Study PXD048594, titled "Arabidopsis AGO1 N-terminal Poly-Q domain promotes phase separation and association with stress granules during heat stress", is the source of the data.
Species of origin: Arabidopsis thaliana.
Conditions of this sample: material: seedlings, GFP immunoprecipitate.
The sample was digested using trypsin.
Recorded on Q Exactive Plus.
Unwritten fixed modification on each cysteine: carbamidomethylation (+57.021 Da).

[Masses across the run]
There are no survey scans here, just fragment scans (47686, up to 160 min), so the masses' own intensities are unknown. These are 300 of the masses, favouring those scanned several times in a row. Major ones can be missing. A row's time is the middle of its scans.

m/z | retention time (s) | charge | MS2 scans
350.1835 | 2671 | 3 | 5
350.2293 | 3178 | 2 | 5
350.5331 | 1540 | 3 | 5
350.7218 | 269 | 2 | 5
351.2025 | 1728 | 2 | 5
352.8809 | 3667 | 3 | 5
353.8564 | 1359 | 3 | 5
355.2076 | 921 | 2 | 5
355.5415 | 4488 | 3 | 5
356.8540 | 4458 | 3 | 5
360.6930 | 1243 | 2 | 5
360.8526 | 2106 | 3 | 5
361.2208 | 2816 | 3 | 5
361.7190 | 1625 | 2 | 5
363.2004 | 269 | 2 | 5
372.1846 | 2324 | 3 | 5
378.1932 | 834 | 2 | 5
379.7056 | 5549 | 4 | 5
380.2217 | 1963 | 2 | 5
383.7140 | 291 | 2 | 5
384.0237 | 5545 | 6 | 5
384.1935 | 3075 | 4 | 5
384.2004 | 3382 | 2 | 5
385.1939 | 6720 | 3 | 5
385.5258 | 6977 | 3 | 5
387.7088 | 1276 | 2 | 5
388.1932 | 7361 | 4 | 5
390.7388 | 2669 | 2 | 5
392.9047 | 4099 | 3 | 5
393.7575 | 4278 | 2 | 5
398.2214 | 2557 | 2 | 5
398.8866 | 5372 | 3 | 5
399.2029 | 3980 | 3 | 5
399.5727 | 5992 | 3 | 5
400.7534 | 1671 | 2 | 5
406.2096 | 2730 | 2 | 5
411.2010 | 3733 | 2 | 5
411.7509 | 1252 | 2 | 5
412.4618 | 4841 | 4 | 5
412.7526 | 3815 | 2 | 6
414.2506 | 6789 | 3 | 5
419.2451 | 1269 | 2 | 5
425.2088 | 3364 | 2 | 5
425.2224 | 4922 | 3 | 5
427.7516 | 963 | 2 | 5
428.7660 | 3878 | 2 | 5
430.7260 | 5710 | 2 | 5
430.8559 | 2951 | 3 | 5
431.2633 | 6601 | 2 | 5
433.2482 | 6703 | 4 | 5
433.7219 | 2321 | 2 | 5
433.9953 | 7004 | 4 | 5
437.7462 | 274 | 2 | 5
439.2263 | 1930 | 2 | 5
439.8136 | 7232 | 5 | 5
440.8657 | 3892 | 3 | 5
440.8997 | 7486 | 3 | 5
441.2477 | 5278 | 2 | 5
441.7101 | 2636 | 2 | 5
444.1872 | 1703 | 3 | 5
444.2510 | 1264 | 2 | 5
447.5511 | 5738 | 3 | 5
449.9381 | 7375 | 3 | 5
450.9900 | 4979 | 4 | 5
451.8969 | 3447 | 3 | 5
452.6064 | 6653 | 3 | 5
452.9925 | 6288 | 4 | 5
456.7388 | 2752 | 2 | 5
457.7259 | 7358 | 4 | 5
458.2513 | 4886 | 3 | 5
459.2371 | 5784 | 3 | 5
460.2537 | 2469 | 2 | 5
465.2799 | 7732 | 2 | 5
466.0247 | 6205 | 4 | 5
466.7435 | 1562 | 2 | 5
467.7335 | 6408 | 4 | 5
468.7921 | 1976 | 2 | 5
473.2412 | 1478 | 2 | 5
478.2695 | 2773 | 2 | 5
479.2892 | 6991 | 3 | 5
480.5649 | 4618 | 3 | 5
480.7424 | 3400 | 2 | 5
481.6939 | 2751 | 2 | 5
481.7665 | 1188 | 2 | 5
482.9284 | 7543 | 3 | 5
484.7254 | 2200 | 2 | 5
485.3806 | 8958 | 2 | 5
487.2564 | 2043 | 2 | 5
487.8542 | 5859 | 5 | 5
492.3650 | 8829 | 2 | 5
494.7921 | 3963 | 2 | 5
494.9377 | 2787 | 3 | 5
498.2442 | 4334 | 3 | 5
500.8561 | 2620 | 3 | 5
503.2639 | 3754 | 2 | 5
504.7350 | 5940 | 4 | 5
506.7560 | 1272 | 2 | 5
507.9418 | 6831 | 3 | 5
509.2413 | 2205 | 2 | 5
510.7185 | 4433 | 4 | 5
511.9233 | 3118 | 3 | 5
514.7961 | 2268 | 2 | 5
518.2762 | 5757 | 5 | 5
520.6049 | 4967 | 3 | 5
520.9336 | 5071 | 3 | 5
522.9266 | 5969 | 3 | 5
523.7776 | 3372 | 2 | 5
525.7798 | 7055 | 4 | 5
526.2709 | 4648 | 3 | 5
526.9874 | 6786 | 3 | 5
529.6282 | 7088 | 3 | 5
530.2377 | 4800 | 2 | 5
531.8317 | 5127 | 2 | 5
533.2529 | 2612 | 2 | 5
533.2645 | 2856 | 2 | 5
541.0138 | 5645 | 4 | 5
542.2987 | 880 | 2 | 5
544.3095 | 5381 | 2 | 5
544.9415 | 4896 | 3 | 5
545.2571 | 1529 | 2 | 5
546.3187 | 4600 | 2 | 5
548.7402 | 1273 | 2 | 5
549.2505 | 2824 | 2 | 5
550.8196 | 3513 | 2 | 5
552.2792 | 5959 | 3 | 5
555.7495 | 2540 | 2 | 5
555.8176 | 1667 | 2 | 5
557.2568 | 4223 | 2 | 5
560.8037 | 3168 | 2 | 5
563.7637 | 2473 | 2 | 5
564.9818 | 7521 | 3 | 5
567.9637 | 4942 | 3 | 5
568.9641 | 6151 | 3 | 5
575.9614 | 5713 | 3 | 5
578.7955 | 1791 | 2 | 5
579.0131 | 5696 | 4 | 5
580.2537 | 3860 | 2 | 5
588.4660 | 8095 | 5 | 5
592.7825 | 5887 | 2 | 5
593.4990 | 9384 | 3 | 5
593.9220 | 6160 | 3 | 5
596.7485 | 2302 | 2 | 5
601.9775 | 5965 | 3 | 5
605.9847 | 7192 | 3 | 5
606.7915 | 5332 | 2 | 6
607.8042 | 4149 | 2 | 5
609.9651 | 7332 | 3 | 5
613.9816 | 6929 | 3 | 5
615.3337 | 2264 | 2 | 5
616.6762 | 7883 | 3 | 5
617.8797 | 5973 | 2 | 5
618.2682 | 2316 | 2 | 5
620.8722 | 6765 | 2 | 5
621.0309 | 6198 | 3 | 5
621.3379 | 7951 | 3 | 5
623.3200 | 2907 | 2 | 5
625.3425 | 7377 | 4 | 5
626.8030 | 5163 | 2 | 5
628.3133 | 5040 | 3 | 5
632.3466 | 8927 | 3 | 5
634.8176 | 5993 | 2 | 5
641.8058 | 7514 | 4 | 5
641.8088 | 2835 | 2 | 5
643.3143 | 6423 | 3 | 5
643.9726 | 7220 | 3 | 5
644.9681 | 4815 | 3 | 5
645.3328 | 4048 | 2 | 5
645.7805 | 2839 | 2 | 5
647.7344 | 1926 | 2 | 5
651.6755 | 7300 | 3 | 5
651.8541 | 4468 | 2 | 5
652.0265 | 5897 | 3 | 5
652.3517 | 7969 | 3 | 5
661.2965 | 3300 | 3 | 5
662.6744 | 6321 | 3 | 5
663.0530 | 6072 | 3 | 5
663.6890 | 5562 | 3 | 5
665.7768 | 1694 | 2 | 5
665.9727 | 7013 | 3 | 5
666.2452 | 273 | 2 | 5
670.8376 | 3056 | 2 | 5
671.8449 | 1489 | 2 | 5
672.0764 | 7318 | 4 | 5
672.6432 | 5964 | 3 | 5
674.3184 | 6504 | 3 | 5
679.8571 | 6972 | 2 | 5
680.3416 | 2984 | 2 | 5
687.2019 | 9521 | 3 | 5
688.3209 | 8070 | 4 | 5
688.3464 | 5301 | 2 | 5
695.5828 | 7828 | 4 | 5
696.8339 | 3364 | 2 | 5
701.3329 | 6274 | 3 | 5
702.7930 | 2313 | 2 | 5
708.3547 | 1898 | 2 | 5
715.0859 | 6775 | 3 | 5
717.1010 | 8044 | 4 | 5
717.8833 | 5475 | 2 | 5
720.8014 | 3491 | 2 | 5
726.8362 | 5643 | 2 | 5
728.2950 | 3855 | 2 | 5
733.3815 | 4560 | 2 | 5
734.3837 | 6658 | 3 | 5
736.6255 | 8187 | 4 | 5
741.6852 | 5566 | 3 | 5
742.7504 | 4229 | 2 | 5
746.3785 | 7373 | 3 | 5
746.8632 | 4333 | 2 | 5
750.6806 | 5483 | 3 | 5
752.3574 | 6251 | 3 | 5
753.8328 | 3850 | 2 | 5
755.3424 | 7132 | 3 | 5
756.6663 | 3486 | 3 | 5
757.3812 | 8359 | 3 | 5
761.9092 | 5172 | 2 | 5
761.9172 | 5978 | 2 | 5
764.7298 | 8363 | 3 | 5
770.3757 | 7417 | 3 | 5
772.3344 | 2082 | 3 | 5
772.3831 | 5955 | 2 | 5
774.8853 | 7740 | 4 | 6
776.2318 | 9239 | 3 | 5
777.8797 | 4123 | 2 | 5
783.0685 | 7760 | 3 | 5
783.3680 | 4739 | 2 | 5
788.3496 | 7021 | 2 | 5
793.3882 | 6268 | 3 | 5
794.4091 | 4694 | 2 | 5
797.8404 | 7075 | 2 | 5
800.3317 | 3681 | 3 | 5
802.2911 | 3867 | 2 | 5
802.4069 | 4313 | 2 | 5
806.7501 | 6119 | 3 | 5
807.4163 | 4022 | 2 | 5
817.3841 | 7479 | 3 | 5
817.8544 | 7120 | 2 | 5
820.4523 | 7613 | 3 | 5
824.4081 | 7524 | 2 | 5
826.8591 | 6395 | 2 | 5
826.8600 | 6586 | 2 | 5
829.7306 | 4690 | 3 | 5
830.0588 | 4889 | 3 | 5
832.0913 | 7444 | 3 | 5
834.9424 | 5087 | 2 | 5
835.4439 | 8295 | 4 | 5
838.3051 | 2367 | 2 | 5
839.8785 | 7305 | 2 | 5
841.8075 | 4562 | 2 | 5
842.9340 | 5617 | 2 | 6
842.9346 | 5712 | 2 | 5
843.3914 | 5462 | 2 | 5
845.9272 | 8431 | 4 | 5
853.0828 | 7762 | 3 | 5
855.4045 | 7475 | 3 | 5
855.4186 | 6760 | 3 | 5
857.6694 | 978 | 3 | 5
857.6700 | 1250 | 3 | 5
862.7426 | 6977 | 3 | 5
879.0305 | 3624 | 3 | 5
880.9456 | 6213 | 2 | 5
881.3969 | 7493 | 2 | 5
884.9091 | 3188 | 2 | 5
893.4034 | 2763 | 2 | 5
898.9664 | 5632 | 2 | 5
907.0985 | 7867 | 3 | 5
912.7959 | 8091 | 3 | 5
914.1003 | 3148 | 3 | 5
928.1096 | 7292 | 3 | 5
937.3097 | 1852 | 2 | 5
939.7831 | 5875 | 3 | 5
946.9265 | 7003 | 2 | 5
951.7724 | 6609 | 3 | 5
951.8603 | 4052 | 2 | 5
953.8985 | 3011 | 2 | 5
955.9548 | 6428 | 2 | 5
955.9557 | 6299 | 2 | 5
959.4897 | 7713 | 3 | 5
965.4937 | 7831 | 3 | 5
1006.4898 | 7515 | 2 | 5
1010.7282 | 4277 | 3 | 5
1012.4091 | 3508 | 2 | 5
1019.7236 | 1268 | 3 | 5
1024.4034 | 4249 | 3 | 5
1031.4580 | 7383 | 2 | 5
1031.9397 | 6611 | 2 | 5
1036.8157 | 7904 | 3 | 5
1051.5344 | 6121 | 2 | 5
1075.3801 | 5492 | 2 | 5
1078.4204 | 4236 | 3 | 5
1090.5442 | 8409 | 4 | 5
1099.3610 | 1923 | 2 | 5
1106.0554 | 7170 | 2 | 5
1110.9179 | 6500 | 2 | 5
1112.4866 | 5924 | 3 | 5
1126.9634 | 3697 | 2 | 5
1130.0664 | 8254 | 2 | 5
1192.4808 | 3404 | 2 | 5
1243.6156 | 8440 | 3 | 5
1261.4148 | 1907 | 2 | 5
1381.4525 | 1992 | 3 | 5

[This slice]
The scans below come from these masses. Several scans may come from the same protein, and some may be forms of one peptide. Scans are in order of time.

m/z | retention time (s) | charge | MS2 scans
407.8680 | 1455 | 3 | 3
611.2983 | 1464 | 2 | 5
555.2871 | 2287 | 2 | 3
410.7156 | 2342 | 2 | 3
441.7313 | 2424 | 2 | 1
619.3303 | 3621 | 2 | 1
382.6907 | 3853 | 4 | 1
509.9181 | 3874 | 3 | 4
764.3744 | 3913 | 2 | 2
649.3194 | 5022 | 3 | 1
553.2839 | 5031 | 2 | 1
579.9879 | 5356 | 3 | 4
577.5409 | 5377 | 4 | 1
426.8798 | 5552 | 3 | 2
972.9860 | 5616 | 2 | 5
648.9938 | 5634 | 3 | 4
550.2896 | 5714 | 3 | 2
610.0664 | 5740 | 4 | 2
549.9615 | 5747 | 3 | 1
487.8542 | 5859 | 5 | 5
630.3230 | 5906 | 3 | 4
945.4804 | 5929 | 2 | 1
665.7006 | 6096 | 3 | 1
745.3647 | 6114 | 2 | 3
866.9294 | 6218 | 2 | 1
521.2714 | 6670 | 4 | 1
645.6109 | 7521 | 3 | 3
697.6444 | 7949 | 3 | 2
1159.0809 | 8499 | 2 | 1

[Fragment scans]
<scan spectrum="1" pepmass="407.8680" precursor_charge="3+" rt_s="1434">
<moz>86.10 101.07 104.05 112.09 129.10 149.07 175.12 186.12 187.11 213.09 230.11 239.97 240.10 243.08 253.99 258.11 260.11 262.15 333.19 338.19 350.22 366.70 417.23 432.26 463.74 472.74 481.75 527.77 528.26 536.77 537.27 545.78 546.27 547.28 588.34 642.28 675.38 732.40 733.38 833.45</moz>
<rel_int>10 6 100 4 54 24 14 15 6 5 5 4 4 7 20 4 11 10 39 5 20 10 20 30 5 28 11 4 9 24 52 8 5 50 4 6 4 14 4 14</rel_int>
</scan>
Shortlist:
1) MQETGKDVASR (99%)
Protein: NAB domain-containing protein (At1g64330, A0A5S9WRX0)
Peak labels:
* 101.07 = immonium Q
* 104.05 = immonium M
* 112.09 = immonium R-17
* 175.12 = y1
* 186.12 = GK internal
* 230.11 = QE-28 internal
* 240.10 = QE-18 internal
* 243.08 = b2-17
* 258.11 = QE internal
* 260.11 = b2
* 262.15 = y2
* 333.19 = y3
* 338.19 = y6^2+
* 366.70 = y7^2+
* 417.23 = y8^2+
* 432.26 = y4
* 472.74 = y9-18^2+
* 481.75 = y9^2+
* 536.77 = y10-18^2+
* 537.27 = y10-17^2+
* 545.78 = y10^2+
* 547.28 = y5
* 675.38 = y6
* 732.40 = y7
* 833.45 = y8

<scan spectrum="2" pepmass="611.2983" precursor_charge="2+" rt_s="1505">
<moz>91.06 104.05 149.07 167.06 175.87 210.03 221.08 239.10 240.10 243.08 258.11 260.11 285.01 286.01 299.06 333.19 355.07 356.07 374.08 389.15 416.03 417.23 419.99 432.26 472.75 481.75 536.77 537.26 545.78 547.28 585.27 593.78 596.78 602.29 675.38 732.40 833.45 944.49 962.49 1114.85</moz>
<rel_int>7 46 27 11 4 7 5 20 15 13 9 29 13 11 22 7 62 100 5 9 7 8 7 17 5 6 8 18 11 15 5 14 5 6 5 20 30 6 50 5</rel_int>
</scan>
Same neutral mass as scan 1, in a different charge state. Shared peaks include scan 1's y4, y5, y6, y7, y8, y8^2+, y9^2+ and y10^2+.
Shortlist:
1) MQETGKDVASR (99%)
Protein: NAB domain-containing protein (At1g64330, A0A5S9WRX0)
Peak labels:
* 104.05 = immonium M
* 240.10 = QE-18 internal
* 243.08 = b2-17
* 258.11 = QE internal
* 260.11 = b2
* 333.19 = y3
* 389.15 = b3
* 417.23 = y8^2+
* 432.26 = y4
* 472.75 = y9-18^2+
* 481.75 = y9^2+
* 536.77 = y10-18^2+
* 537.26 = y10-17^2+
* 545.78 = y10^2+
* 547.28 = y5
* 602.29 = precursor-18^2+
* 675.38 = y6
* 732.40 = y7
* 833.45 = y8
* 944.49 = y9-18
* 962.49 = y9

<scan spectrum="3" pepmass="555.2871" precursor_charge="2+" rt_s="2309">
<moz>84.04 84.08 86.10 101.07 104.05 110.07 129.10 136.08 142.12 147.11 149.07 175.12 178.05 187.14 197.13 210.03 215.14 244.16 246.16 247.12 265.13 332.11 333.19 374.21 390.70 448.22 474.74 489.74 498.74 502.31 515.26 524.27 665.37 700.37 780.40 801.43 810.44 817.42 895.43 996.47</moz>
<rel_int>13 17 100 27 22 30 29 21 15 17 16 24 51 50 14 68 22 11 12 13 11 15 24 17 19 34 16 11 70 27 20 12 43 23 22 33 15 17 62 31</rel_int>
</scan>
Shortlist:
1) LTDDYKQAR (90%)
Protein: NAB domain-containing protein (At1g64330, A0A5S9WRX0)
Peak labels:
* 84.04 = immonium Q-17
* 84.08 = immonium K-17
* 86.10 = immonium L/I
* 101.07 = immonium Q
* 136.08 = immonium Y
* 175.12 = y1
* 187.14 = a2
* 197.13 = b2-18
* 215.14 = b2
* 246.16 = y2
* 332.11 = TDD internal
* 333.19 = y5^2+
* 374.21 = y3
* 390.70 = y6^2+
* 448.22 = y7^2+
* 489.74 = y8-18^2+
* 498.74 = y8^2+
* 502.31 = y4
* 665.37 = y5
* 780.40 = y6
* 895.43 = y7
* 996.47 = y8

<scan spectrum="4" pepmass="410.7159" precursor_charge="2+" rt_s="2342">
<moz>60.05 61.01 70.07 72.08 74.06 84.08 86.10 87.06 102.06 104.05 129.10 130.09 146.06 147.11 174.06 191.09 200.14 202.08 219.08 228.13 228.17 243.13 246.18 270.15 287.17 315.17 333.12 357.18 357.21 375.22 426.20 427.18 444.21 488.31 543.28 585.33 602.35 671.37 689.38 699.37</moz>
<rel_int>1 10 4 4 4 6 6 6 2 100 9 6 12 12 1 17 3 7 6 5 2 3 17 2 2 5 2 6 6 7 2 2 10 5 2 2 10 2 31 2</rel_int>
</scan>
Shortlist:
1) MSNIEVK (99%)
Protein: NAB domain-containing protein (At1g64330, A0A5S9WRX0)
Peak labels:
* 60.05 = immonium S
* 72.08 = immonium V
* 84.08 = immonium K-17
* 86.10 = immonium L/I
* 87.06 = immonium N
* 102.06 = immonium E
* 104.05 = immonium M
* 129.10 = y1-18
* 130.09 = y1-17
* 147.11 = y1
* 191.09 = a2
* 200.14 = NI-28 internal
* 202.08 = SN internal
* 219.08 = b2
* 228.13 = NI internal
* 228.17 = y2-18
* 243.13 = IE internal
* 246.18 = y2
* 315.17 = SNI internal
* 333.12 = b3
* 357.18 = NIE internal
* 357.21 = y3-18
* 375.22 = y3
* 444.21 = SNIE internal
* 488.31 = y4
* 585.33 = y5-17
* 602.35 = y5
* 671.37 = y6-18
* 689.38 = y6

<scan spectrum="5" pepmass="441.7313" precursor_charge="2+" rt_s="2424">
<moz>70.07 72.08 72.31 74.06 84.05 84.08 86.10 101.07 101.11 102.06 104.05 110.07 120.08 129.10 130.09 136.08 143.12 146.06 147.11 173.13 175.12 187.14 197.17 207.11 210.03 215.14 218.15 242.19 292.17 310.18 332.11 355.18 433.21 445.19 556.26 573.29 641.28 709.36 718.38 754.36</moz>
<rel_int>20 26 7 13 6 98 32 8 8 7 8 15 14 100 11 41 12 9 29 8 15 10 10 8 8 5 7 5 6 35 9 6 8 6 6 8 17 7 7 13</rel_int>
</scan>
Shortlist:
1) KLTDDYK (99%)
Protein: NAB domain-containing protein (At1g64330, A0A5S9WRX0)
Peak labels:
* 74.06 = immonium T
* 84.08 = immonium K-17
* 86.10 = immonium L/I
* 101.11 = a1
* 129.10 = y1-18
* 130.09 = y1-17
* 136.08 = immonium Y
* 147.11 = y1
* 242.19 = b2
* 292.17 = y2-18
* 310.18 = y2
* 332.11 = TDD internal
* 433.21 = precursor-17^2+
* 445.19 = LTDD internal
* 556.26 = b5-17
* 573.29 = b5
* 641.28 = y5
* 754.36 = y6

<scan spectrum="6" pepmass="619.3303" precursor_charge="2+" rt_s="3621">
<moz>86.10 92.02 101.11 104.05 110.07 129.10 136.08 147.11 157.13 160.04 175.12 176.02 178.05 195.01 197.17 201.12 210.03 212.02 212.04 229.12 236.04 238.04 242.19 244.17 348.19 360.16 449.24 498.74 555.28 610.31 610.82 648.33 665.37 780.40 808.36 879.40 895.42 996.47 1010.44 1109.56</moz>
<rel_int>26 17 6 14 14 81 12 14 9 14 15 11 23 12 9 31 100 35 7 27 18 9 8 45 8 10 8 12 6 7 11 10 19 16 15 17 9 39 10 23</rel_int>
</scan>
Relative to scan 3, this peptide measures about 128.09 Da heavier. The peaks in common include that scan's y1, y5, y6, y7, y8 and y8^2+.
Shortlist:
1) KLTDDYKQAR (99%)
Protein: NAB domain-containing protein (At1g64330, A0A5S9WRX0)
Peak labels:
* 86.10 = immonium L/I
* 101.11 = a1
* 136.08 = immonium Y
* 175.12 = y1
* 242.19 = b2
* 360.16 = b6-17^2+
* 498.74 = y8^2+
* 555.28 = y9^2+
* 610.82 = precursor-17^2+
* 665.37 = y5
* 780.40 = y6
* 895.42 = y7
* 996.47 = y8
* 1109.56 = y9

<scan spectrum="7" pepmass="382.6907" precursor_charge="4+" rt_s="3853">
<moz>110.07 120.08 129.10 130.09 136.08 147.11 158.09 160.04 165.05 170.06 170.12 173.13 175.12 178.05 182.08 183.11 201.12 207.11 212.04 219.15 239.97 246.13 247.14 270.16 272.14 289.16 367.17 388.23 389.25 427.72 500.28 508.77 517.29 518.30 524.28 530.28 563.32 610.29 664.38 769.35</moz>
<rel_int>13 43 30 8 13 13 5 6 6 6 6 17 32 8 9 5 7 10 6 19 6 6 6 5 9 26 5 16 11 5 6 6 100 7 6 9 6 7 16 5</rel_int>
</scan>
Shortlist:
1) AKDHESTLEEVNR (90%)
Protein: NAB domain-containing protein (At1g64330, A0A5S9WRX0)
Peak labels:
* 110.07 = immonium H
* 158.09 = y1-17
* 175.12 = y1
* 183.11 = b2-17
* 272.14 = y2-17
* 289.16 = y2
* 388.23 = y3
* 769.35 = b7

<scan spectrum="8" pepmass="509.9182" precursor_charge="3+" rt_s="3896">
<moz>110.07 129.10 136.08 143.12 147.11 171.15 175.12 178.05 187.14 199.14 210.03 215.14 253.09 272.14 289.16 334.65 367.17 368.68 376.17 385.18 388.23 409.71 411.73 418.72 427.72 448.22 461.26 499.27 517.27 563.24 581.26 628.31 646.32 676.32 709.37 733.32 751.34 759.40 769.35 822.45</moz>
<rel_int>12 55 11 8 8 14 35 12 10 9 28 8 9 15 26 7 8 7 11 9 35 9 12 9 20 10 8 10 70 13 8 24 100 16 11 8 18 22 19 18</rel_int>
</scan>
Same neutral mass as scan 7, at another charge. Recurring here: that scan's b7, y1, y2 and y3.
Shortlist:
1) AKDHESTLEEVNR (98%)
Protein: NAB domain-containing protein (At1g64330, A0A5S9WRX0)
Peak labels:
* 110.07 = immonium H
* 175.12 = y1
* 187.14 = TL-28 internal
* 215.14 = TL internal
* 253.09 = DH internal
* 272.14 = y2-17
* 289.16 = y2
* 334.65 = b6^2+
* 376.17 = b7-18^2+
* 385.18 = b7^2+
* 388.23 = y3
* 499.27 = y4-18
* 517.27 = y4
* 581.26 = b5
* 628.31 = y5-18
* 646.32 = y5
* 751.34 = b7-18
* 759.40 = y6
* 769.35 = b7

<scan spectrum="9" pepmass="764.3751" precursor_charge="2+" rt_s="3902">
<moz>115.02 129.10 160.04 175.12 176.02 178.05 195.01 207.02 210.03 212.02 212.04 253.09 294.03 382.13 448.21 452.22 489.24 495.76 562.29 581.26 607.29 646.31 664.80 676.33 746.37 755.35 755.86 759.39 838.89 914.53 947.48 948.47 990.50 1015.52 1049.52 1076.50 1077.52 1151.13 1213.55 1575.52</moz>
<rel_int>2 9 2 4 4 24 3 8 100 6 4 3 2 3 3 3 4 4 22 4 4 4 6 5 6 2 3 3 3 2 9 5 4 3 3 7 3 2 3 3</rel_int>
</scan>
The same neutral mass as scan 8, at another charge and at about the same time. Recurring here: that scan's b5, y1, y5 and y6.
Shortlist:
1) AKDHESTLEEVNR (99%)
Protein: NAB domain-containing protein (At1g64330, A0A5S9WRX0)
Peak labels:
* 175.12 = y1
* 452.22 = b4
* 581.26 = b5
* 607.29 = y10^2+
* 646.31 = y5
* 664.80 = y11^2+
* 755.35 = precursor-18^2+
* 755.86 = precursor-17^2+
* 759.39 = y6
* 947.48 = y8
* 1076.50 = y9

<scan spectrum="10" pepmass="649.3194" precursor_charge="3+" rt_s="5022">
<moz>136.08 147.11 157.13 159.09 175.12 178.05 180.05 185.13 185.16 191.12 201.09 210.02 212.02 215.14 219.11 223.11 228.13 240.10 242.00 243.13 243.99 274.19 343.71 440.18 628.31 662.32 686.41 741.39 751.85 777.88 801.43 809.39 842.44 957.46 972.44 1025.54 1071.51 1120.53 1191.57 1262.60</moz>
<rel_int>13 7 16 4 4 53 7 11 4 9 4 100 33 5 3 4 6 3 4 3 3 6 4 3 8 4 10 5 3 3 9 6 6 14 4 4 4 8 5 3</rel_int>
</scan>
Shortlist:
1) ALLEQEAAYN(deam)TLSQEHK (99%)
Protein: NAB domain-containing protein (At1g64330, A0A5S9WRX0)
Peak labels:
* 136.08 = immonium Y
* 147.11 = y1
* 157.13 = a2
* 185.13 = b2
* 628.31 = y5
* 741.39 = y6
* 751.85 = y13-17^2+
* 842.44 = y7
* 957.46 = y8
* 1120.53 = y9
* 1191.57 = y10
* 1262.60 = y11

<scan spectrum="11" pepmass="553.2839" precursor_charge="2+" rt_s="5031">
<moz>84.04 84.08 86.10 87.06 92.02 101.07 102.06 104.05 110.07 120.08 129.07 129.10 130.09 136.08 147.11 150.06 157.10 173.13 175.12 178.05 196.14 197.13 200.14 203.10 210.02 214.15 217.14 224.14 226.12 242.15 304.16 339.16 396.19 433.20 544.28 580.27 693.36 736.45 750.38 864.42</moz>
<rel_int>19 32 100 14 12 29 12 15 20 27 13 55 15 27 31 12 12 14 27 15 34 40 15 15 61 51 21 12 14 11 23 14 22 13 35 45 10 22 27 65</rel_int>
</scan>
Shortlist:
1) QINGLFEER (99%)
Protein: NAB domain-containing protein (At1g64330, A0A5S9WRX0)
Peak labels:
* 84.04 = immonium E-18
* 86.10 = immonium L/I
* 87.06 = immonium N
* 101.07 = a1
* 102.06 = immonium E
* 120.08 = immonium F
* 175.12 = y1
* 214.15 = a2
* 224.14 = b2-18
* 242.15 = b2
* 304.16 = y2
* 339.16 = b3-17
* 396.19 = b4-17
* 433.20 = y3
* 544.28 = precursor-18^2+
* 580.27 = y4
* 693.36 = y5
* 750.38 = y6
* 864.42 = y7

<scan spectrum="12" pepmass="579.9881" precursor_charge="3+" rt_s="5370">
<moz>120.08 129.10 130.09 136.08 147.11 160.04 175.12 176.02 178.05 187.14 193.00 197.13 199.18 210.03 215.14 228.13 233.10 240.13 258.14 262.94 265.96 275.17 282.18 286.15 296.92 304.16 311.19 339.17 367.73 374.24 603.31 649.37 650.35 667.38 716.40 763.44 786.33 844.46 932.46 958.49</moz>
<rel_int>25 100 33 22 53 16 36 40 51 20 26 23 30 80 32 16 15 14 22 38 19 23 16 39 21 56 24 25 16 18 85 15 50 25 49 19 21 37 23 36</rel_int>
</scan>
Shortlist:
1) QEKPALLNQINDVQK (99%)
Protein: NAB domain-containing protein (At1g64330, A0A5S9WRX0)
Peak labels:
* 129.10 = y1-18
* 130.09 = y1-17
* 147.11 = y1
* 258.14 = y2-17
* 275.17 = y2
* 282.18 = PAL internal
* 374.24 = y3
* 603.31 = y5
* 649.37 = b6-18
* 650.35 = b6-17
* 667.38 = b6
* 716.40 = y6
* 763.44 = b7-17
* 844.46 = y7
* 958.49 = y8

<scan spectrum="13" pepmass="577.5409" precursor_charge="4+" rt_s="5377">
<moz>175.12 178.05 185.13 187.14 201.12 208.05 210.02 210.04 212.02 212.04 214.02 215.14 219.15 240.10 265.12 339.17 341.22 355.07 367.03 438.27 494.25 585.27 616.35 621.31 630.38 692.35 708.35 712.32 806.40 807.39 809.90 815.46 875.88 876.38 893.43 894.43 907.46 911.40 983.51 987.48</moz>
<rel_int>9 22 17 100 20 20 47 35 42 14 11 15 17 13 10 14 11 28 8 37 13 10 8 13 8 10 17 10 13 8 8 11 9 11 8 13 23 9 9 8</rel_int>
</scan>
Shortlist:
1) LATTDEHKEAVESEHQEILK (60%)
Protein: NAB domain-containing protein (At1g64330, A0A5S9WRX0), if the peptide is right
Peak labels:
* 185.13 = b2
* 187.14 = y3^2+
* 630.38 = y5
* 708.35 = y18^3+
* 983.51 = y8

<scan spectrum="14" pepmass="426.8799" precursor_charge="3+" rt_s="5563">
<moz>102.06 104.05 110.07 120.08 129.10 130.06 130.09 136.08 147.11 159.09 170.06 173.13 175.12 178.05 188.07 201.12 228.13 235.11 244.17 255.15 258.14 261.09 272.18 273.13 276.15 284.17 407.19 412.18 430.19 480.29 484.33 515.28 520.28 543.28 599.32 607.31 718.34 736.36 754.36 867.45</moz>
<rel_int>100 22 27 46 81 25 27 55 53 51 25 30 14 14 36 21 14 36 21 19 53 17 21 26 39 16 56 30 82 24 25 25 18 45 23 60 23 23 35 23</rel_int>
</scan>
Shortlist:
1) KGDEIESLMEK (99%)
Protein: NAB domain-containing protein (At1g64330, A0A5S9WRX0)
Peak labels:
* 102.06 = immonium E
* 104.05 = immonium M
* 129.10 = y1-18
* 130.09 = y1-17
* 147.11 = y1
* 258.14 = y2-18
* 276.15 = y2
* 407.19 = y3
* 412.18 = b4-18
* 430.19 = b4
* 515.28 = a5
* 520.28 = y4
* 543.28 = b5
* 607.31 = y5
* 718.34 = y6-18
* 736.36 = y6

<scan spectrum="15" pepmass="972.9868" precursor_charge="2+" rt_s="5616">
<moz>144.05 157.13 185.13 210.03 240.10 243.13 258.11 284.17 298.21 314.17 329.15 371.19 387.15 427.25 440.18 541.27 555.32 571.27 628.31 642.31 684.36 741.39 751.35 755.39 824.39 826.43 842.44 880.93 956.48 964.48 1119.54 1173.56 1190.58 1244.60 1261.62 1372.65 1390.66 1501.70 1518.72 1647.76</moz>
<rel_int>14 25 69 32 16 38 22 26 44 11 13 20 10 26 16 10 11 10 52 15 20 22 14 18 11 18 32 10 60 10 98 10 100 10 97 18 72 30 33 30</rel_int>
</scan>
Relative to scan 10, the neutral mass is about 0.98 Da lighter. The peaks in common include scan 10's b2, y5, y6 and y7. Moved by the same mass: scan 10's y8 to 956.48, y9 to 1119.54, y10 to 1190.58, y11 to 1261.62.
Shortlist:
1) ALLEQEAAYNTLSQEHK (99%)
Protein: NAB domain-containing protein (At1g64330, A0A5S9WRX0)
Peak labels:
* 157.13 = a2
* 185.13 = b2
* 240.10 = EQ-18 internal
* 243.13 = LE internal
* 258.11 = EQ internal
* 284.17 = y2
* 298.21 = b3
* 329.15 = QEA internal
* 371.19 = LEQ internal
* 387.15 = EQE internal
* 427.25 = b4
* 541.27 = y4
* 555.32 = b5
* 628.31 = y5
* 684.36 = b6
* 741.39 = y6
* 751.35 = y13-17^2+
* 755.39 = b7
* 826.43 = b8
* 842.44 = y7
* 880.93 = y15^2+
* 956.48 = y8
* 964.48 = precursor-17^2+
* 1119.54 = y9
* 1173.56 = y10-17
* 1190.58 = y10
* 1244.60 = y11-17
* 1261.62 = y11
* 1372.65 = y12-18
* 1390.66 = y12
* 1501.70 = y13-17
* 1518.72 = y13
* 1647.76 = y14

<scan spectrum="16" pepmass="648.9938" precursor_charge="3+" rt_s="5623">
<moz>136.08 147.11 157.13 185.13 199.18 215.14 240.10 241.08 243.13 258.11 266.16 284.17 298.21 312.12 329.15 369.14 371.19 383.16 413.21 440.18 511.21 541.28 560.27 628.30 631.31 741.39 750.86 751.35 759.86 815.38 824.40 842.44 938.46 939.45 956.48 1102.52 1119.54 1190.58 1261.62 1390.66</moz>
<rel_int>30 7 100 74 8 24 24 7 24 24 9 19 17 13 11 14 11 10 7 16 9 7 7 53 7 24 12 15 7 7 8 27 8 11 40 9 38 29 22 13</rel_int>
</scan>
The same neutral mass as scan 15, in a different charge state and at about the same time. Shared peaks include scan 15's y5, y6, y7, y8, y9, y10, y11 and y12.
Shortlist:
1) ALLEQEAAYNTLSQEHK (99%)
Protein: NAB domain-containing protein (At1g64330, A0A5S9WRX0)
Peak labels:
* 136.08 = immonium Y
* 147.11 = y1
* 157.13 = a2
* 185.13 = b2
* 215.14 = TL internal
* 240.10 = EQ-18 internal
* 243.13 = LE internal
* 258.11 = EQ internal
* 266.16 = y2-18
* 284.17 = y2
* 298.21 = b3
* 329.15 = QEA internal
* 371.19 = LEQ internal
* 413.21 = y3
* 541.28 = y4
* 560.27 = y9^2+
* 628.30 = y5
* 631.31 = y11^2+
* 741.39 = y6
* 750.86 = y13-18^2+
* 751.35 = y13-17^2+
* 759.86 = y13^2+
* 815.38 = y14-18^2+
* 842.44 = y7
* 938.46 = y8-18
* 939.45 = y8-17
* 956.48 = y8
* 1102.52 = y9-17
* 1119.54 = y9
* 1190.58 = y10
* 1261.62 = y11
* 1390.66 = y12

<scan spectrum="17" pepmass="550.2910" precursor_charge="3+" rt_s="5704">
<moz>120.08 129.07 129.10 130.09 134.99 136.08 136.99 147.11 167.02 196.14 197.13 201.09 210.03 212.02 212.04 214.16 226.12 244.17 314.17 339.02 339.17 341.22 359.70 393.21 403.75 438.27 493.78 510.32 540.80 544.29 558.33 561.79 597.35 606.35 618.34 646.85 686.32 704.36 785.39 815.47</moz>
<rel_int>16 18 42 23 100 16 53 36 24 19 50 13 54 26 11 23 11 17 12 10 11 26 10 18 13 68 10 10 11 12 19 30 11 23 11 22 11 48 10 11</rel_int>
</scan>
Shortlist:
1) QIN(deam)GLFEEREATIK (90%)
Protein: NAB domain-containing protein (At1g64330, A0A5S9WRX0)
Peak labels:
* 120.08 = immonium F
* 129.10 = y1-18
* 130.09 = y1-17
* 147.11 = y1
* 214.16 = a2
* 339.17 = b3-18
* 544.29 = precursor-18^3+
* 561.79 = y9^2+
* 618.34 = y10^2+
* 646.85 = y11^2+
* 704.36 = y12^2+

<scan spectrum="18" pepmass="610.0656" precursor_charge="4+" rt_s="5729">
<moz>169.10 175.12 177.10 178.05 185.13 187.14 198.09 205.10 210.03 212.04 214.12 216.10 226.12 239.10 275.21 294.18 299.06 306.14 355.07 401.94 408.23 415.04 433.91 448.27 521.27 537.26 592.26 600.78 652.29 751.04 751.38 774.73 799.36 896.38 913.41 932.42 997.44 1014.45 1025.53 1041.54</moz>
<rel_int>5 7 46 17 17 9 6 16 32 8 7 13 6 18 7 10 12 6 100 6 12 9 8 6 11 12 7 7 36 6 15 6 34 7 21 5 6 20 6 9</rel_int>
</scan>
Shortlist:
1) LATTDEHKEAVESEHQEILKK isolated at M+2 (60%)
Protein: NAB domain-containing protein (At1g64330, A0A5S9WRX0), if the peptide is right
Peak labels:
* 185.13 = b2
* 275.21 = y2
* 448.27 = y7^2+
* 751.04 = y19^3+
* 751.38 = y19^3+ iso1
* 774.73 = y20^3+

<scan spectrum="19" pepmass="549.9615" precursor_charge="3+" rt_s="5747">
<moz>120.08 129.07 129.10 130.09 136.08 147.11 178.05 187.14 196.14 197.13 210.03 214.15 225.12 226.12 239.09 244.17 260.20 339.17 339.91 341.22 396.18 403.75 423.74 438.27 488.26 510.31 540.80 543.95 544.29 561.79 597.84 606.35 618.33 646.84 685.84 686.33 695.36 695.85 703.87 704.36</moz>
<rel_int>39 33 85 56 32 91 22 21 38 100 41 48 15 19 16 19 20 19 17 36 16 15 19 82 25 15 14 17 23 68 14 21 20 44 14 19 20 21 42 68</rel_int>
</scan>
Relative to scan 17, the neutral mass is about 0.99 Da lighter. The peaks in common include that scan's y1, y9^2+, y10^2+ and y11^2+. Shifted by that mass, divided by the ion's charge: scan 17's y12^2+ to 703.87.
Shortlist:
1) QINGLFEEREATIK (99%)
Protein: NAB domain-containing protein (At1g64330, A0A5S9WRX0)
Peak labels:
* 120.08 = immonium F
* 129.10 = y1-18
* 130.09 = y1-17
* 147.11 = y1
* 214.15 = a2
* 225.12 = b2-17
* 260.20 = y2
* 339.17 = b3-17
* 396.18 = b4-17
* 423.74 = y7^2+
* 488.26 = y8^2+
* 543.95 = precursor-18^3+
* 544.29 = precursor-18^3+ iso1
* 561.79 = y9^2+
* 618.33 = y10^2+
* 646.84 = y11^2+
* 685.84 = b12-18^2+
* 686.33 = b12-17^2+
* 695.36 = y12-17^2+
* 695.85 = y12-17^2+ iso1
* 703.87 = y12^2+

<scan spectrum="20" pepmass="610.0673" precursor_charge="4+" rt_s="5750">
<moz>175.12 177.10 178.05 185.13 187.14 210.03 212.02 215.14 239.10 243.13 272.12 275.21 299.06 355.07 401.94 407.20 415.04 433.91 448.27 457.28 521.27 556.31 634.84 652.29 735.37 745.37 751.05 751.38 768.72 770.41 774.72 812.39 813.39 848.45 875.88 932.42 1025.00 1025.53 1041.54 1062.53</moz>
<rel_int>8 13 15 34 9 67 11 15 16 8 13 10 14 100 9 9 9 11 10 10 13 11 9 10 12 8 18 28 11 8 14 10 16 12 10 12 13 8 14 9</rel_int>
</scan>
Shortlist:
1) LATTDEHKEAVESEHQEILKK isolated at M+2 (90%)
Protein: NAB domain-containing protein (At1g64330, A0A5S9WRX0)
Peak labels:
* 185.13 = b2
* 275.21 = y2
* 448.27 = y7^2+
* 556.31 = y9^2+
* 751.05 = y19^3+
* 751.38 = y19^3+ iso1
* 770.41 = y13^2+
* 774.72 = y20^3+
* 1025.00 = y17^2+

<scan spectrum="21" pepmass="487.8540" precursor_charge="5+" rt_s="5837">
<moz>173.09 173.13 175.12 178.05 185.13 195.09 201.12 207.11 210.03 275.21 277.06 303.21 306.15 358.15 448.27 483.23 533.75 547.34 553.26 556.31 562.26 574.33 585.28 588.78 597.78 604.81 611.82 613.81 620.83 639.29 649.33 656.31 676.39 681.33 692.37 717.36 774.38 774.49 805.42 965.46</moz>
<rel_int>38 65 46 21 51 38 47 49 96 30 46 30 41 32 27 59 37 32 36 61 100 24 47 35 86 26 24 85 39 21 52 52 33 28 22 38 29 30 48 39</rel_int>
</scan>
Shortlist:
1) LATTDEHKEAVESEHQEILKK (90%)
Protein: NAB domain-containing protein (At1g64330, A0A5S9WRX0)
Peak labels:
* 185.13 = b2
* 275.21 = y2
* 448.27 = y7^2+
* 556.31 = y9^2+
* 611.82 = y10-18^2+
* 620.83 = y10^2+
* 717.36 = y18^3+
Further peaks fit a co-eluting peptide: GHYLNATAGTCEEMIKR, charge 4, m/z 488.48; its peaks: y1 175.12, b2 195.09, y2 303.21, b3 358.15, y4 547.34, b5 585.28, b6 656.31, y6 805.42, y7 965.46

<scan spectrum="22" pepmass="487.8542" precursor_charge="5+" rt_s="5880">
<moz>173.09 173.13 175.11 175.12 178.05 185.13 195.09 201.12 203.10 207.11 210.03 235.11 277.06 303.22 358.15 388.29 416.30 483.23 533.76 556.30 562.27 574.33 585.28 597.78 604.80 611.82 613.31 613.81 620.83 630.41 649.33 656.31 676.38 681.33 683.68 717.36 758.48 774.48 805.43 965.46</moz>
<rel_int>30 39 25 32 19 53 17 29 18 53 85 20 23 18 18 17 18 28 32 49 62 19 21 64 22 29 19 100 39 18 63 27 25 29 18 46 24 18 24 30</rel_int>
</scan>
Same precursor as scan 21. Recurring here: scan 21's b2, y9^2+, y10^2+ and y18^3+.
Shortlist:
1) LATTDEHKEAVESEHQEILKK (90%)
Protein: NAB domain-containing protein (At1g64330, A0A5S9WRX0)
Peak labels:
* 185.13 = b2
* 388.29 = y3
* 556.30 = y9^2+
* 611.82 = y10-18^2+
* 620.83 = y10^2+
* 630.41 = y5
* 683.68 = y17^3+
* 717.36 = y18^3+
* 758.48 = y6
Further peaks fit a co-eluting peptide: GHYLNATAGTCEEMIKR, charge 4, m/z 488.48; its peaks: y1 175.12, b2 195.09, y2 303.22, b3 358.15, y3 416.30, b5 585.28, b6 656.31, y5 676.38, y7 965.46

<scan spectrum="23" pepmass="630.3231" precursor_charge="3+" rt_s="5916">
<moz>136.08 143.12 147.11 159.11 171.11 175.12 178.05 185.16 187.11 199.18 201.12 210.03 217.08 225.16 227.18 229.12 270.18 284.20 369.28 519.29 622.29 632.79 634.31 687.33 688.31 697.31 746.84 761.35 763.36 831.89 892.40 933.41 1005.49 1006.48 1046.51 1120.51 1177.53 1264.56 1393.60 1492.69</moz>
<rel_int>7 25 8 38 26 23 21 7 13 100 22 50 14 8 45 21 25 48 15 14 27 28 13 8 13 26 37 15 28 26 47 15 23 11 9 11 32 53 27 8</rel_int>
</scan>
Shortlist:
1) ILGIVESGDIEEDESKR (99%)
Protein: NAB domain-containing protein (At1g64330, A0A5S9WRX0)
Peak labels:
* 143.12 = LG-28 internal
* 171.11 = LG internal
* 175.12 = y1
* 199.18 = a2
* 201.12 = VE-28 internal
* 217.08 = ES internal
* 227.18 = b2
* 229.12 = VE internal
* 270.18 = GIV internal
* 284.20 = b3
* 519.29 = y4
* 632.79 = y11^2+
* 634.31 = y5
* 688.31 = y12-18^2+
* 697.31 = y12^2+
* 746.84 = y13^2+
* 763.36 = y6
* 831.89 = y15^2+
* 892.40 = y7
* 1005.49 = y8
* 1120.51 = y9
* 1177.53 = y10
* 1264.56 = y11
* 1393.60 = y12
* 1492.69 = y13

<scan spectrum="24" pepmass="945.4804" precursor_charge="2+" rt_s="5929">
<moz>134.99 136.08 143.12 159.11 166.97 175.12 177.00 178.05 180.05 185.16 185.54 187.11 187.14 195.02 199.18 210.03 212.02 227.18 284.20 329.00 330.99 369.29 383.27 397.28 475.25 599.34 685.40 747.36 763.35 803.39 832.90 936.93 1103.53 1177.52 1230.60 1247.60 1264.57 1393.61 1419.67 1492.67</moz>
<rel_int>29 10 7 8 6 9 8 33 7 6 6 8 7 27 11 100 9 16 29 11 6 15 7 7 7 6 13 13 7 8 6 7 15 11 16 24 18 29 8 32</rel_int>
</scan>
Shortlist:
1) ILGIVESGDIEEDESKR isolated at M+1 (99%)
Protein: NAB domain-containing protein (At1g64330, A0A5S9WRX0)
Peak labels:
* 175.12 = y1
* 199.18 = a2
* 227.18 = b2
* 284.20 = b3
* 369.29 = a4
* 383.27 = LGIV internal
* 397.28 = b4
* 763.35 = y6
* 803.39 = y14^2+
* 1177.52 = y10
* 1264.57 = y11
* 1393.61 = y12
* 1492.67 = y13

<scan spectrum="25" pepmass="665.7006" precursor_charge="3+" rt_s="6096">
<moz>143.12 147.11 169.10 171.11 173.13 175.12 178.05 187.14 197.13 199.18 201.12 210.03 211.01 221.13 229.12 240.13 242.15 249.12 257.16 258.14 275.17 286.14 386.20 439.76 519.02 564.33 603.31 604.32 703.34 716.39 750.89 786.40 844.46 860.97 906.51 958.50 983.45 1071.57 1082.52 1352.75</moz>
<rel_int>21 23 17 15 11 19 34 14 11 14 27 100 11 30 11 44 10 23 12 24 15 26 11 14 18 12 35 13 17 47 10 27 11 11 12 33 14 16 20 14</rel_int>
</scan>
Against scan 12, the neutral mass is about 257.14 Da heavier. Recurring here: that scan's y1, y2, y5, y6, y7 and y8.
Shortlist:
1) EKQEKPALLNQINDVQK (99%)
Protein: NAB domain-containing protein (At1g64330, A0A5S9WRX0)
Peak labels:
* 147.11 = y1
* 240.13 = b2-18
* 249.12 = b4-18^2+
* 257.16 = y2-18
* 258.14 = b2
* 275.17 = y2
* 386.20 = b3
* 603.31 = y5
* 716.39 = y6
* 844.46 = y7
* 860.97 = b15^2+
* 906.51 = b8-18
* 958.50 = y8
* 1071.57 = y9
* 1352.75 = y12

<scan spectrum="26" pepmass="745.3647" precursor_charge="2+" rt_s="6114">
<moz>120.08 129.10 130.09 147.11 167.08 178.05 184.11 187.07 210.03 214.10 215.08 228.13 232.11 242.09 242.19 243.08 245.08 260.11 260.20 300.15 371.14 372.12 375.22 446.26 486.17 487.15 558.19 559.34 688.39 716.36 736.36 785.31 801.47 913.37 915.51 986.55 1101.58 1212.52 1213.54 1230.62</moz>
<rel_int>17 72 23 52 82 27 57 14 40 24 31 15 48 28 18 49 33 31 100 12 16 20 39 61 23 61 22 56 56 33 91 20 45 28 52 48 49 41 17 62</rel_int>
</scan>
Shortlist:
1) QMEDANLEIADLK (99%)
Protein: NAB domain-containing protein (At1g64330, A0A5S9WRX0)
Peak labels:
* 129.10 = y1-18
* 130.09 = y1-17
* 147.11 = y1
* 187.07 = DA internal
* 228.13 = NL internal
* 232.11 = a2
* 242.09 = b2-18
* 242.19 = y2-18
* 243.08 = b2-17
* 245.08 = ED internal
* 260.11 = b2
* 260.20 = y2
* 300.15 = IAD internal
* 371.14 = b3-18
* 372.12 = b3-17
* 375.22 = y3
* 446.26 = y4
* 486.17 = b4-18
* 487.15 = b4-17
* 558.19 = b5-17
* 559.34 = y5
* 688.39 = y6
* 736.36 = precursor-18^2+
* 785.31 = b7-17
* 801.47 = y7
* 913.37 = b8-18
* 915.51 = y8
* 986.55 = y9
* 1101.58 = y10
* 1212.52 = b11-18
* 1230.62 = y11

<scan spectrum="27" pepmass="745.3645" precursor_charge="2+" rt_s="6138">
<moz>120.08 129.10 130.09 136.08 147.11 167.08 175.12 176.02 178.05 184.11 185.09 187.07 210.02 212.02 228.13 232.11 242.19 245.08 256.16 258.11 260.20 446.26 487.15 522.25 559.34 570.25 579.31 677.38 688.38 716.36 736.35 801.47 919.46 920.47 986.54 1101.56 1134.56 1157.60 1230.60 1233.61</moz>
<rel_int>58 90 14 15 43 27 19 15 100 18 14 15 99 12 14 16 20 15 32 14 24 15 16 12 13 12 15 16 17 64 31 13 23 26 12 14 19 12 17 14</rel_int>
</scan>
The same precursor as scan 26 and at about the same time. Shared peaks include that scan's y2, y4, y5, y6, y7, y9, y10 and y11.
Shortlist:
1) QMEDANLEIADLK (99%)
Protein: NAB domain-containing protein (At1g64330, A0A5S9WRX0)
Peak labels:
* 129.10 = y1-18
* 130.09 = y1-17
* 147.11 = y1
* 232.11 = a2
* 242.19 = y2-18
* 260.20 = y2
* 446.26 = y4
* 487.15 = b4-17
* 559.34 = y5
* 688.38 = y6
* 736.35 = precursor-18^2+
* 801.47 = y7
* 986.54 = y9
* 1101.56 = y10
* 1230.60 = y11

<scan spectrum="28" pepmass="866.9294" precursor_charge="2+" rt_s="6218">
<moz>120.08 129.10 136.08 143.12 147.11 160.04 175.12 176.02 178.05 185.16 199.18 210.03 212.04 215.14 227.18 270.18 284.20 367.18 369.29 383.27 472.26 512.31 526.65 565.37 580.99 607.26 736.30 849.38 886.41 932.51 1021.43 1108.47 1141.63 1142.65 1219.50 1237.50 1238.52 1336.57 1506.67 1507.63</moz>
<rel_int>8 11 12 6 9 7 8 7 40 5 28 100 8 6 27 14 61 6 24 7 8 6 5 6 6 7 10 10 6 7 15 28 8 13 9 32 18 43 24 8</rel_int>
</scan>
Relative to scan 23, the neutral mass is about 156.10 Da lighter. Recurring here: scan 23's b2 and b3. Moved by the same mass: that scan's y6 to 607.26 (y5 here), y7 to 736.30 (y6 here), y8 to 849.38 (y7 here), y10 to 1021.43 (y9 here), y11 to 1108.47 (y10 here).
Shortlist:
1) ILGIVESGDIEEDESK (99%)
Protein: NAB domain-containing protein (At1g64330, A0A5S9WRX0)
Peak labels:
* 129.10 = y1-18
* 147.11 = y1
* 199.18 = a2
* 227.18 = b2
* 270.18 = GIV internal
* 284.20 = b3
* 383.27 = LGIV internal
* 607.26 = y5
* 736.30 = y6
* 849.38 = y7
* 1021.43 = y9
* 1108.47 = y10
* 1219.50 = y11-18
* 1237.50 = y11
* 1336.57 = y12
* 1506.67 = y14

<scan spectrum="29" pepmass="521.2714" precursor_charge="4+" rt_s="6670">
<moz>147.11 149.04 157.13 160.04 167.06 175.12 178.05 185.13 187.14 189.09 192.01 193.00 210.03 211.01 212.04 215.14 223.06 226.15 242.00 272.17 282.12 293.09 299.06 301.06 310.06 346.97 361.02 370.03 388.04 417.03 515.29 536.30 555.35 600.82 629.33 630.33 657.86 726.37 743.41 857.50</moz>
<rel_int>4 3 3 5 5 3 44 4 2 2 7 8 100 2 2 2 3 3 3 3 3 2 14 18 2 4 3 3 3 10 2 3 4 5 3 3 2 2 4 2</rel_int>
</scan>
Shortlist:
1) AKDHESTLEEVNRLQGQK (60%)
Protein: NAB domain-containing protein (At1g64330, A0A5S9WRX0), if the peptide is right
Peak labels:
* 147.11 = y1
* 536.30 = y9^2+
* 600.82 = y10^2+

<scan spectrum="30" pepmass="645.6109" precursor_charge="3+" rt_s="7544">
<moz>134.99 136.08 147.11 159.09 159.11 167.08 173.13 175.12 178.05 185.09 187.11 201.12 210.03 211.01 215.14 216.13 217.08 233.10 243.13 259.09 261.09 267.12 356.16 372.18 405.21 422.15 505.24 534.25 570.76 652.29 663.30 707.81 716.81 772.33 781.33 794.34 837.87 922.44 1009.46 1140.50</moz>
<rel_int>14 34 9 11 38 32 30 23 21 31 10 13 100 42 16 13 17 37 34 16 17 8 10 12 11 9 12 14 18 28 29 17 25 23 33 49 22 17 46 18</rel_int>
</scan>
Shortlist:
1) EMLEEYMSKMEETER (99%)
Protein: NAB domain-containing protein (At1g64330, A0A5S9WRX0)
Peak labels:
* 136.08 = immonium Y
* 175.12 = y1
* 215.14 = LE-28 internal
* 216.13 = SK internal
* 233.10 = a2
* 243.13 = LE internal
* 259.09 = EE internal
* 261.09 = b2
* 356.16 = b3-18
* 372.18 = LEE internal
* 405.21 = y3
* 422.15 = EEY internal
* 505.24 = y8^2+
* 534.25 = y4
* 570.76 = y9^2+
* 652.29 = y10^2+
* 663.30 = y5
* 707.81 = y11-18^2+
* 716.81 = y11^2+
* 772.33 = y12-18^2+
* 781.33 = y12^2+
* 794.34 = y6
* 837.87 = y13^2+
* 922.44 = y7
* 1009.46 = y8
* 1140.50 = y9

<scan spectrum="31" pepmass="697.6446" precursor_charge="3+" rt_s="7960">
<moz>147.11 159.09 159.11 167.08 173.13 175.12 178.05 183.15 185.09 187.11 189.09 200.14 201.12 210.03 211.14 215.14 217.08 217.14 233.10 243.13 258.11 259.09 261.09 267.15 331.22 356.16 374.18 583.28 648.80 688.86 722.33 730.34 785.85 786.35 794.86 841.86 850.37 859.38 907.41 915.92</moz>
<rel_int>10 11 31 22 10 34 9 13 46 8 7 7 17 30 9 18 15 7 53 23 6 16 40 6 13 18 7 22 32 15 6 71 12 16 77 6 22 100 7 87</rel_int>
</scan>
Against scan 30, the neutral mass is about 156.10 Da heavier. Recurring here: scan 30's b2 and y1. Shifted by that mass, divided by the ion's charge: scan 30's y8^2+ to 583.28 (y9^2+ here), y9^2+ to 648.80 (y10^2+ here), y10^2+ to 730.34 (y11^2+ here), y11^2+ to 794.86 (y12^2+ here), y12^2+ to 859.38 (y13^2+ here).
Shortlist:
1) EMLEEYMSKMEETERR (99%)
Protein: NAB domain-containing protein (At1g64330, A0A5S9WRX0)
Peak labels:
* 175.12 = y1
* 215.14 = LE-28 internal
* 233.10 = a2
* 243.13 = LE internal
* 259.09 = EE internal
* 261.09 = b2
* 331.22 = y2
* 356.16 = b3-18
* 374.18 = b3
* 583.28 = y9^2+
* 648.80 = y10^2+
* 730.34 = y11^2+
* 785.85 = y12-18^2+
* 786.35 = y12-18^2+ iso1
* 794.86 = y12^2+
* 850.37 = y13-18^2+
* 859.38 = y13^2+
* 907.41 = y14-17^2+
* 915.92 = y14^2+

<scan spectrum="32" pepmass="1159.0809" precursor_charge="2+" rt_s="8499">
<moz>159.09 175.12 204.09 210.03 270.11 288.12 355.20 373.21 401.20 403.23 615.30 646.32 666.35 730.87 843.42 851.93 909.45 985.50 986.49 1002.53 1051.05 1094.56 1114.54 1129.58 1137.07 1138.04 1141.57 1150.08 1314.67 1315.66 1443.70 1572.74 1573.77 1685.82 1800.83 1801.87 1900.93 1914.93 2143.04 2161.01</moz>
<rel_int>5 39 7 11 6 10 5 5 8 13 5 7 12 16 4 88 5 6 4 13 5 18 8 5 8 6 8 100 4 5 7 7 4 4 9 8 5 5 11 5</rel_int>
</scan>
Shortlist:
1) ESAIVDLEETVESLRNEVER (99%)
Protein: NAB domain-containing protein (At1g64330, A0A5S9WRX0)
Peak labels:
* 175.12 = y1
* 270.11 = b3-18
* 288.12 = b3
* 373.21 = a4
* 401.20 = b4
* 403.23 = y3
* 615.30 = b6
* 646.32 = y5
* 666.35 = y11^2+
* 730.87 = y12^2+
* 843.42 = y14-17^2+
* 851.93 = y14^2+
* 909.45 = y15^2+
* 985.50 = y8-17
* 1002.53 = y8
* 1051.05 = y18^2+
* 1094.56 = y19^2+
* 1114.54 = y9-17
* 1150.08 = precursor-18^2+
* 1314.67 = y11-17
* 1443.70 = y12-17
* 1572.74 = y13-17
* 1685.82 = y14-17
* 1914.93 = b17
* 2143.04 = b19

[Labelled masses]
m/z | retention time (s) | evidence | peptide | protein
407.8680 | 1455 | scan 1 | MQETGKDVASR | NAB domain-containing protein (A0A5S9WRX0)
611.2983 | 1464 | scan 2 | MQETGKDVASR | NAB domain-containing protein (A0A5S9WRX0)
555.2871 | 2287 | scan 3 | LTDDYKQAR | NAB domain-containing protein (A0A5S9WRX0)
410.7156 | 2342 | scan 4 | MSNIEVK | NAB domain-containing protein (A0A5S9WRX0)
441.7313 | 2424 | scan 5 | KLTDDYK | NAB domain-containing protein (A0A5S9WRX0)
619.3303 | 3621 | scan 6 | KLTDDYKQAR | NAB domain-containing protein (A0A5S9WRX0)
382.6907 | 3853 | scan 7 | AKDHESTLEEVNR | NAB domain-containing protein (A0A5S9WRX0)
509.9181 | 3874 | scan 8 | AKDHESTLEEVNR | NAB domain-containing protein (A0A5S9WRX0)
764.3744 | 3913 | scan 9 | AKDHESTLEEVNR | NAB domain-containing protein (A0A5S9WRX0)
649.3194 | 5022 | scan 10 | ALLEQEAAYN(deam)TLSQEHK | NAB domain-containing protein (A0A5S9WRX0)
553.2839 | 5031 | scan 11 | QINGLFEER | NAB domain-containing protein (A0A5S9WRX0)
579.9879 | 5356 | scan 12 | QEKPALLNQINDVQK | NAB domain-containing protein (A0A5S9WRX0)
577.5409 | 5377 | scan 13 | LATTDEHKEAVESEHQEILK (uncertain) | NAB domain-containing protein (A0A5S9WRX0), if the peptide is right
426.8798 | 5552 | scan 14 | KGDEIESLMEK | NAB domain-containing protein (A0A5S9WRX0)
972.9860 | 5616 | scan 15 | ALLEQEAAYNTLSQEHK | NAB domain-containing protein (A0A5S9WRX0)
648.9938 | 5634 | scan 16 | ALLEQEAAYNTLSQEHK | NAB domain-containing protein (A0A5S9WRX0)
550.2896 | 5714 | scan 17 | QIN(deam)GLFEEREATIK | NAB domain-containing protein (A0A5S9WRX0)
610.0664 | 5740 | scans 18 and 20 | LATTDEHKEAVESEHQEILKK isolated at M+2 | NAB domain-containing protein (A0A5S9WRX0)
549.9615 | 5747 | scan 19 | QINGLFEEREATIK | NAB domain-containing protein (A0A5S9WRX0)
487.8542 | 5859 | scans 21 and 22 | LATTDEHKEAVESEHQEILKK | NAB domain-containing protein (A0A5S9WRX0)
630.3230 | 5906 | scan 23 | ILGIVESGDIEEDESKR | NAB domain-containing protein (A0A5S9WRX0)
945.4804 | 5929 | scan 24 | ILGIVESGDIEEDESKR isolated at M+1 | NAB domain-containing protein (A0A5S9WRX0)
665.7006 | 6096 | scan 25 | EKQEKPALLNQINDVQK | NAB domain-containing protein (A0A5S9WRX0)
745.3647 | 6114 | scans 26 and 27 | QMEDANLEIADLK | NAB domain-containing protein (A0A5S9WRX0)
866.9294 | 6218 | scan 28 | ILGIVESGDIEEDESK | NAB domain-containing protein (A0A5S9WRX0)
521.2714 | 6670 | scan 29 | AKDHESTLEEVNRLQGQK (uncertain) | NAB domain-containing protein (A0A5S9WRX0), if the peptide is right
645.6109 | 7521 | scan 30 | EMLEEYMSKMEETER | NAB domain-containing protein (A0A5S9WRX0)
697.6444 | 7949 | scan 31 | EMLEEYMSKMEETERR | NAB domain-containing protein (A0A5S9WRX0)
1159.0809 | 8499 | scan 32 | ESAIVDLEETVESLRNEVER | NAB domain-containing protein (A0A5S9WRX0)

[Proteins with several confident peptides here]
- Scans 1, 2, 3, 4, 5, 6, 7, 8, 9, 10, 11, 12, 14, 15, 16, 17, 19, 20, 21, 22, 23, 24, 25, 26, 27, 28, 30, 31 and 32: 19 peptides of NAB domain-containing protein (At1g64330, A0A5S9WRX0). These scans cover residues 40-56, 126-138, 141-161, 222-234 and 249-371 of its 555 residues. Scans 13, 18 and 29 may belong here too.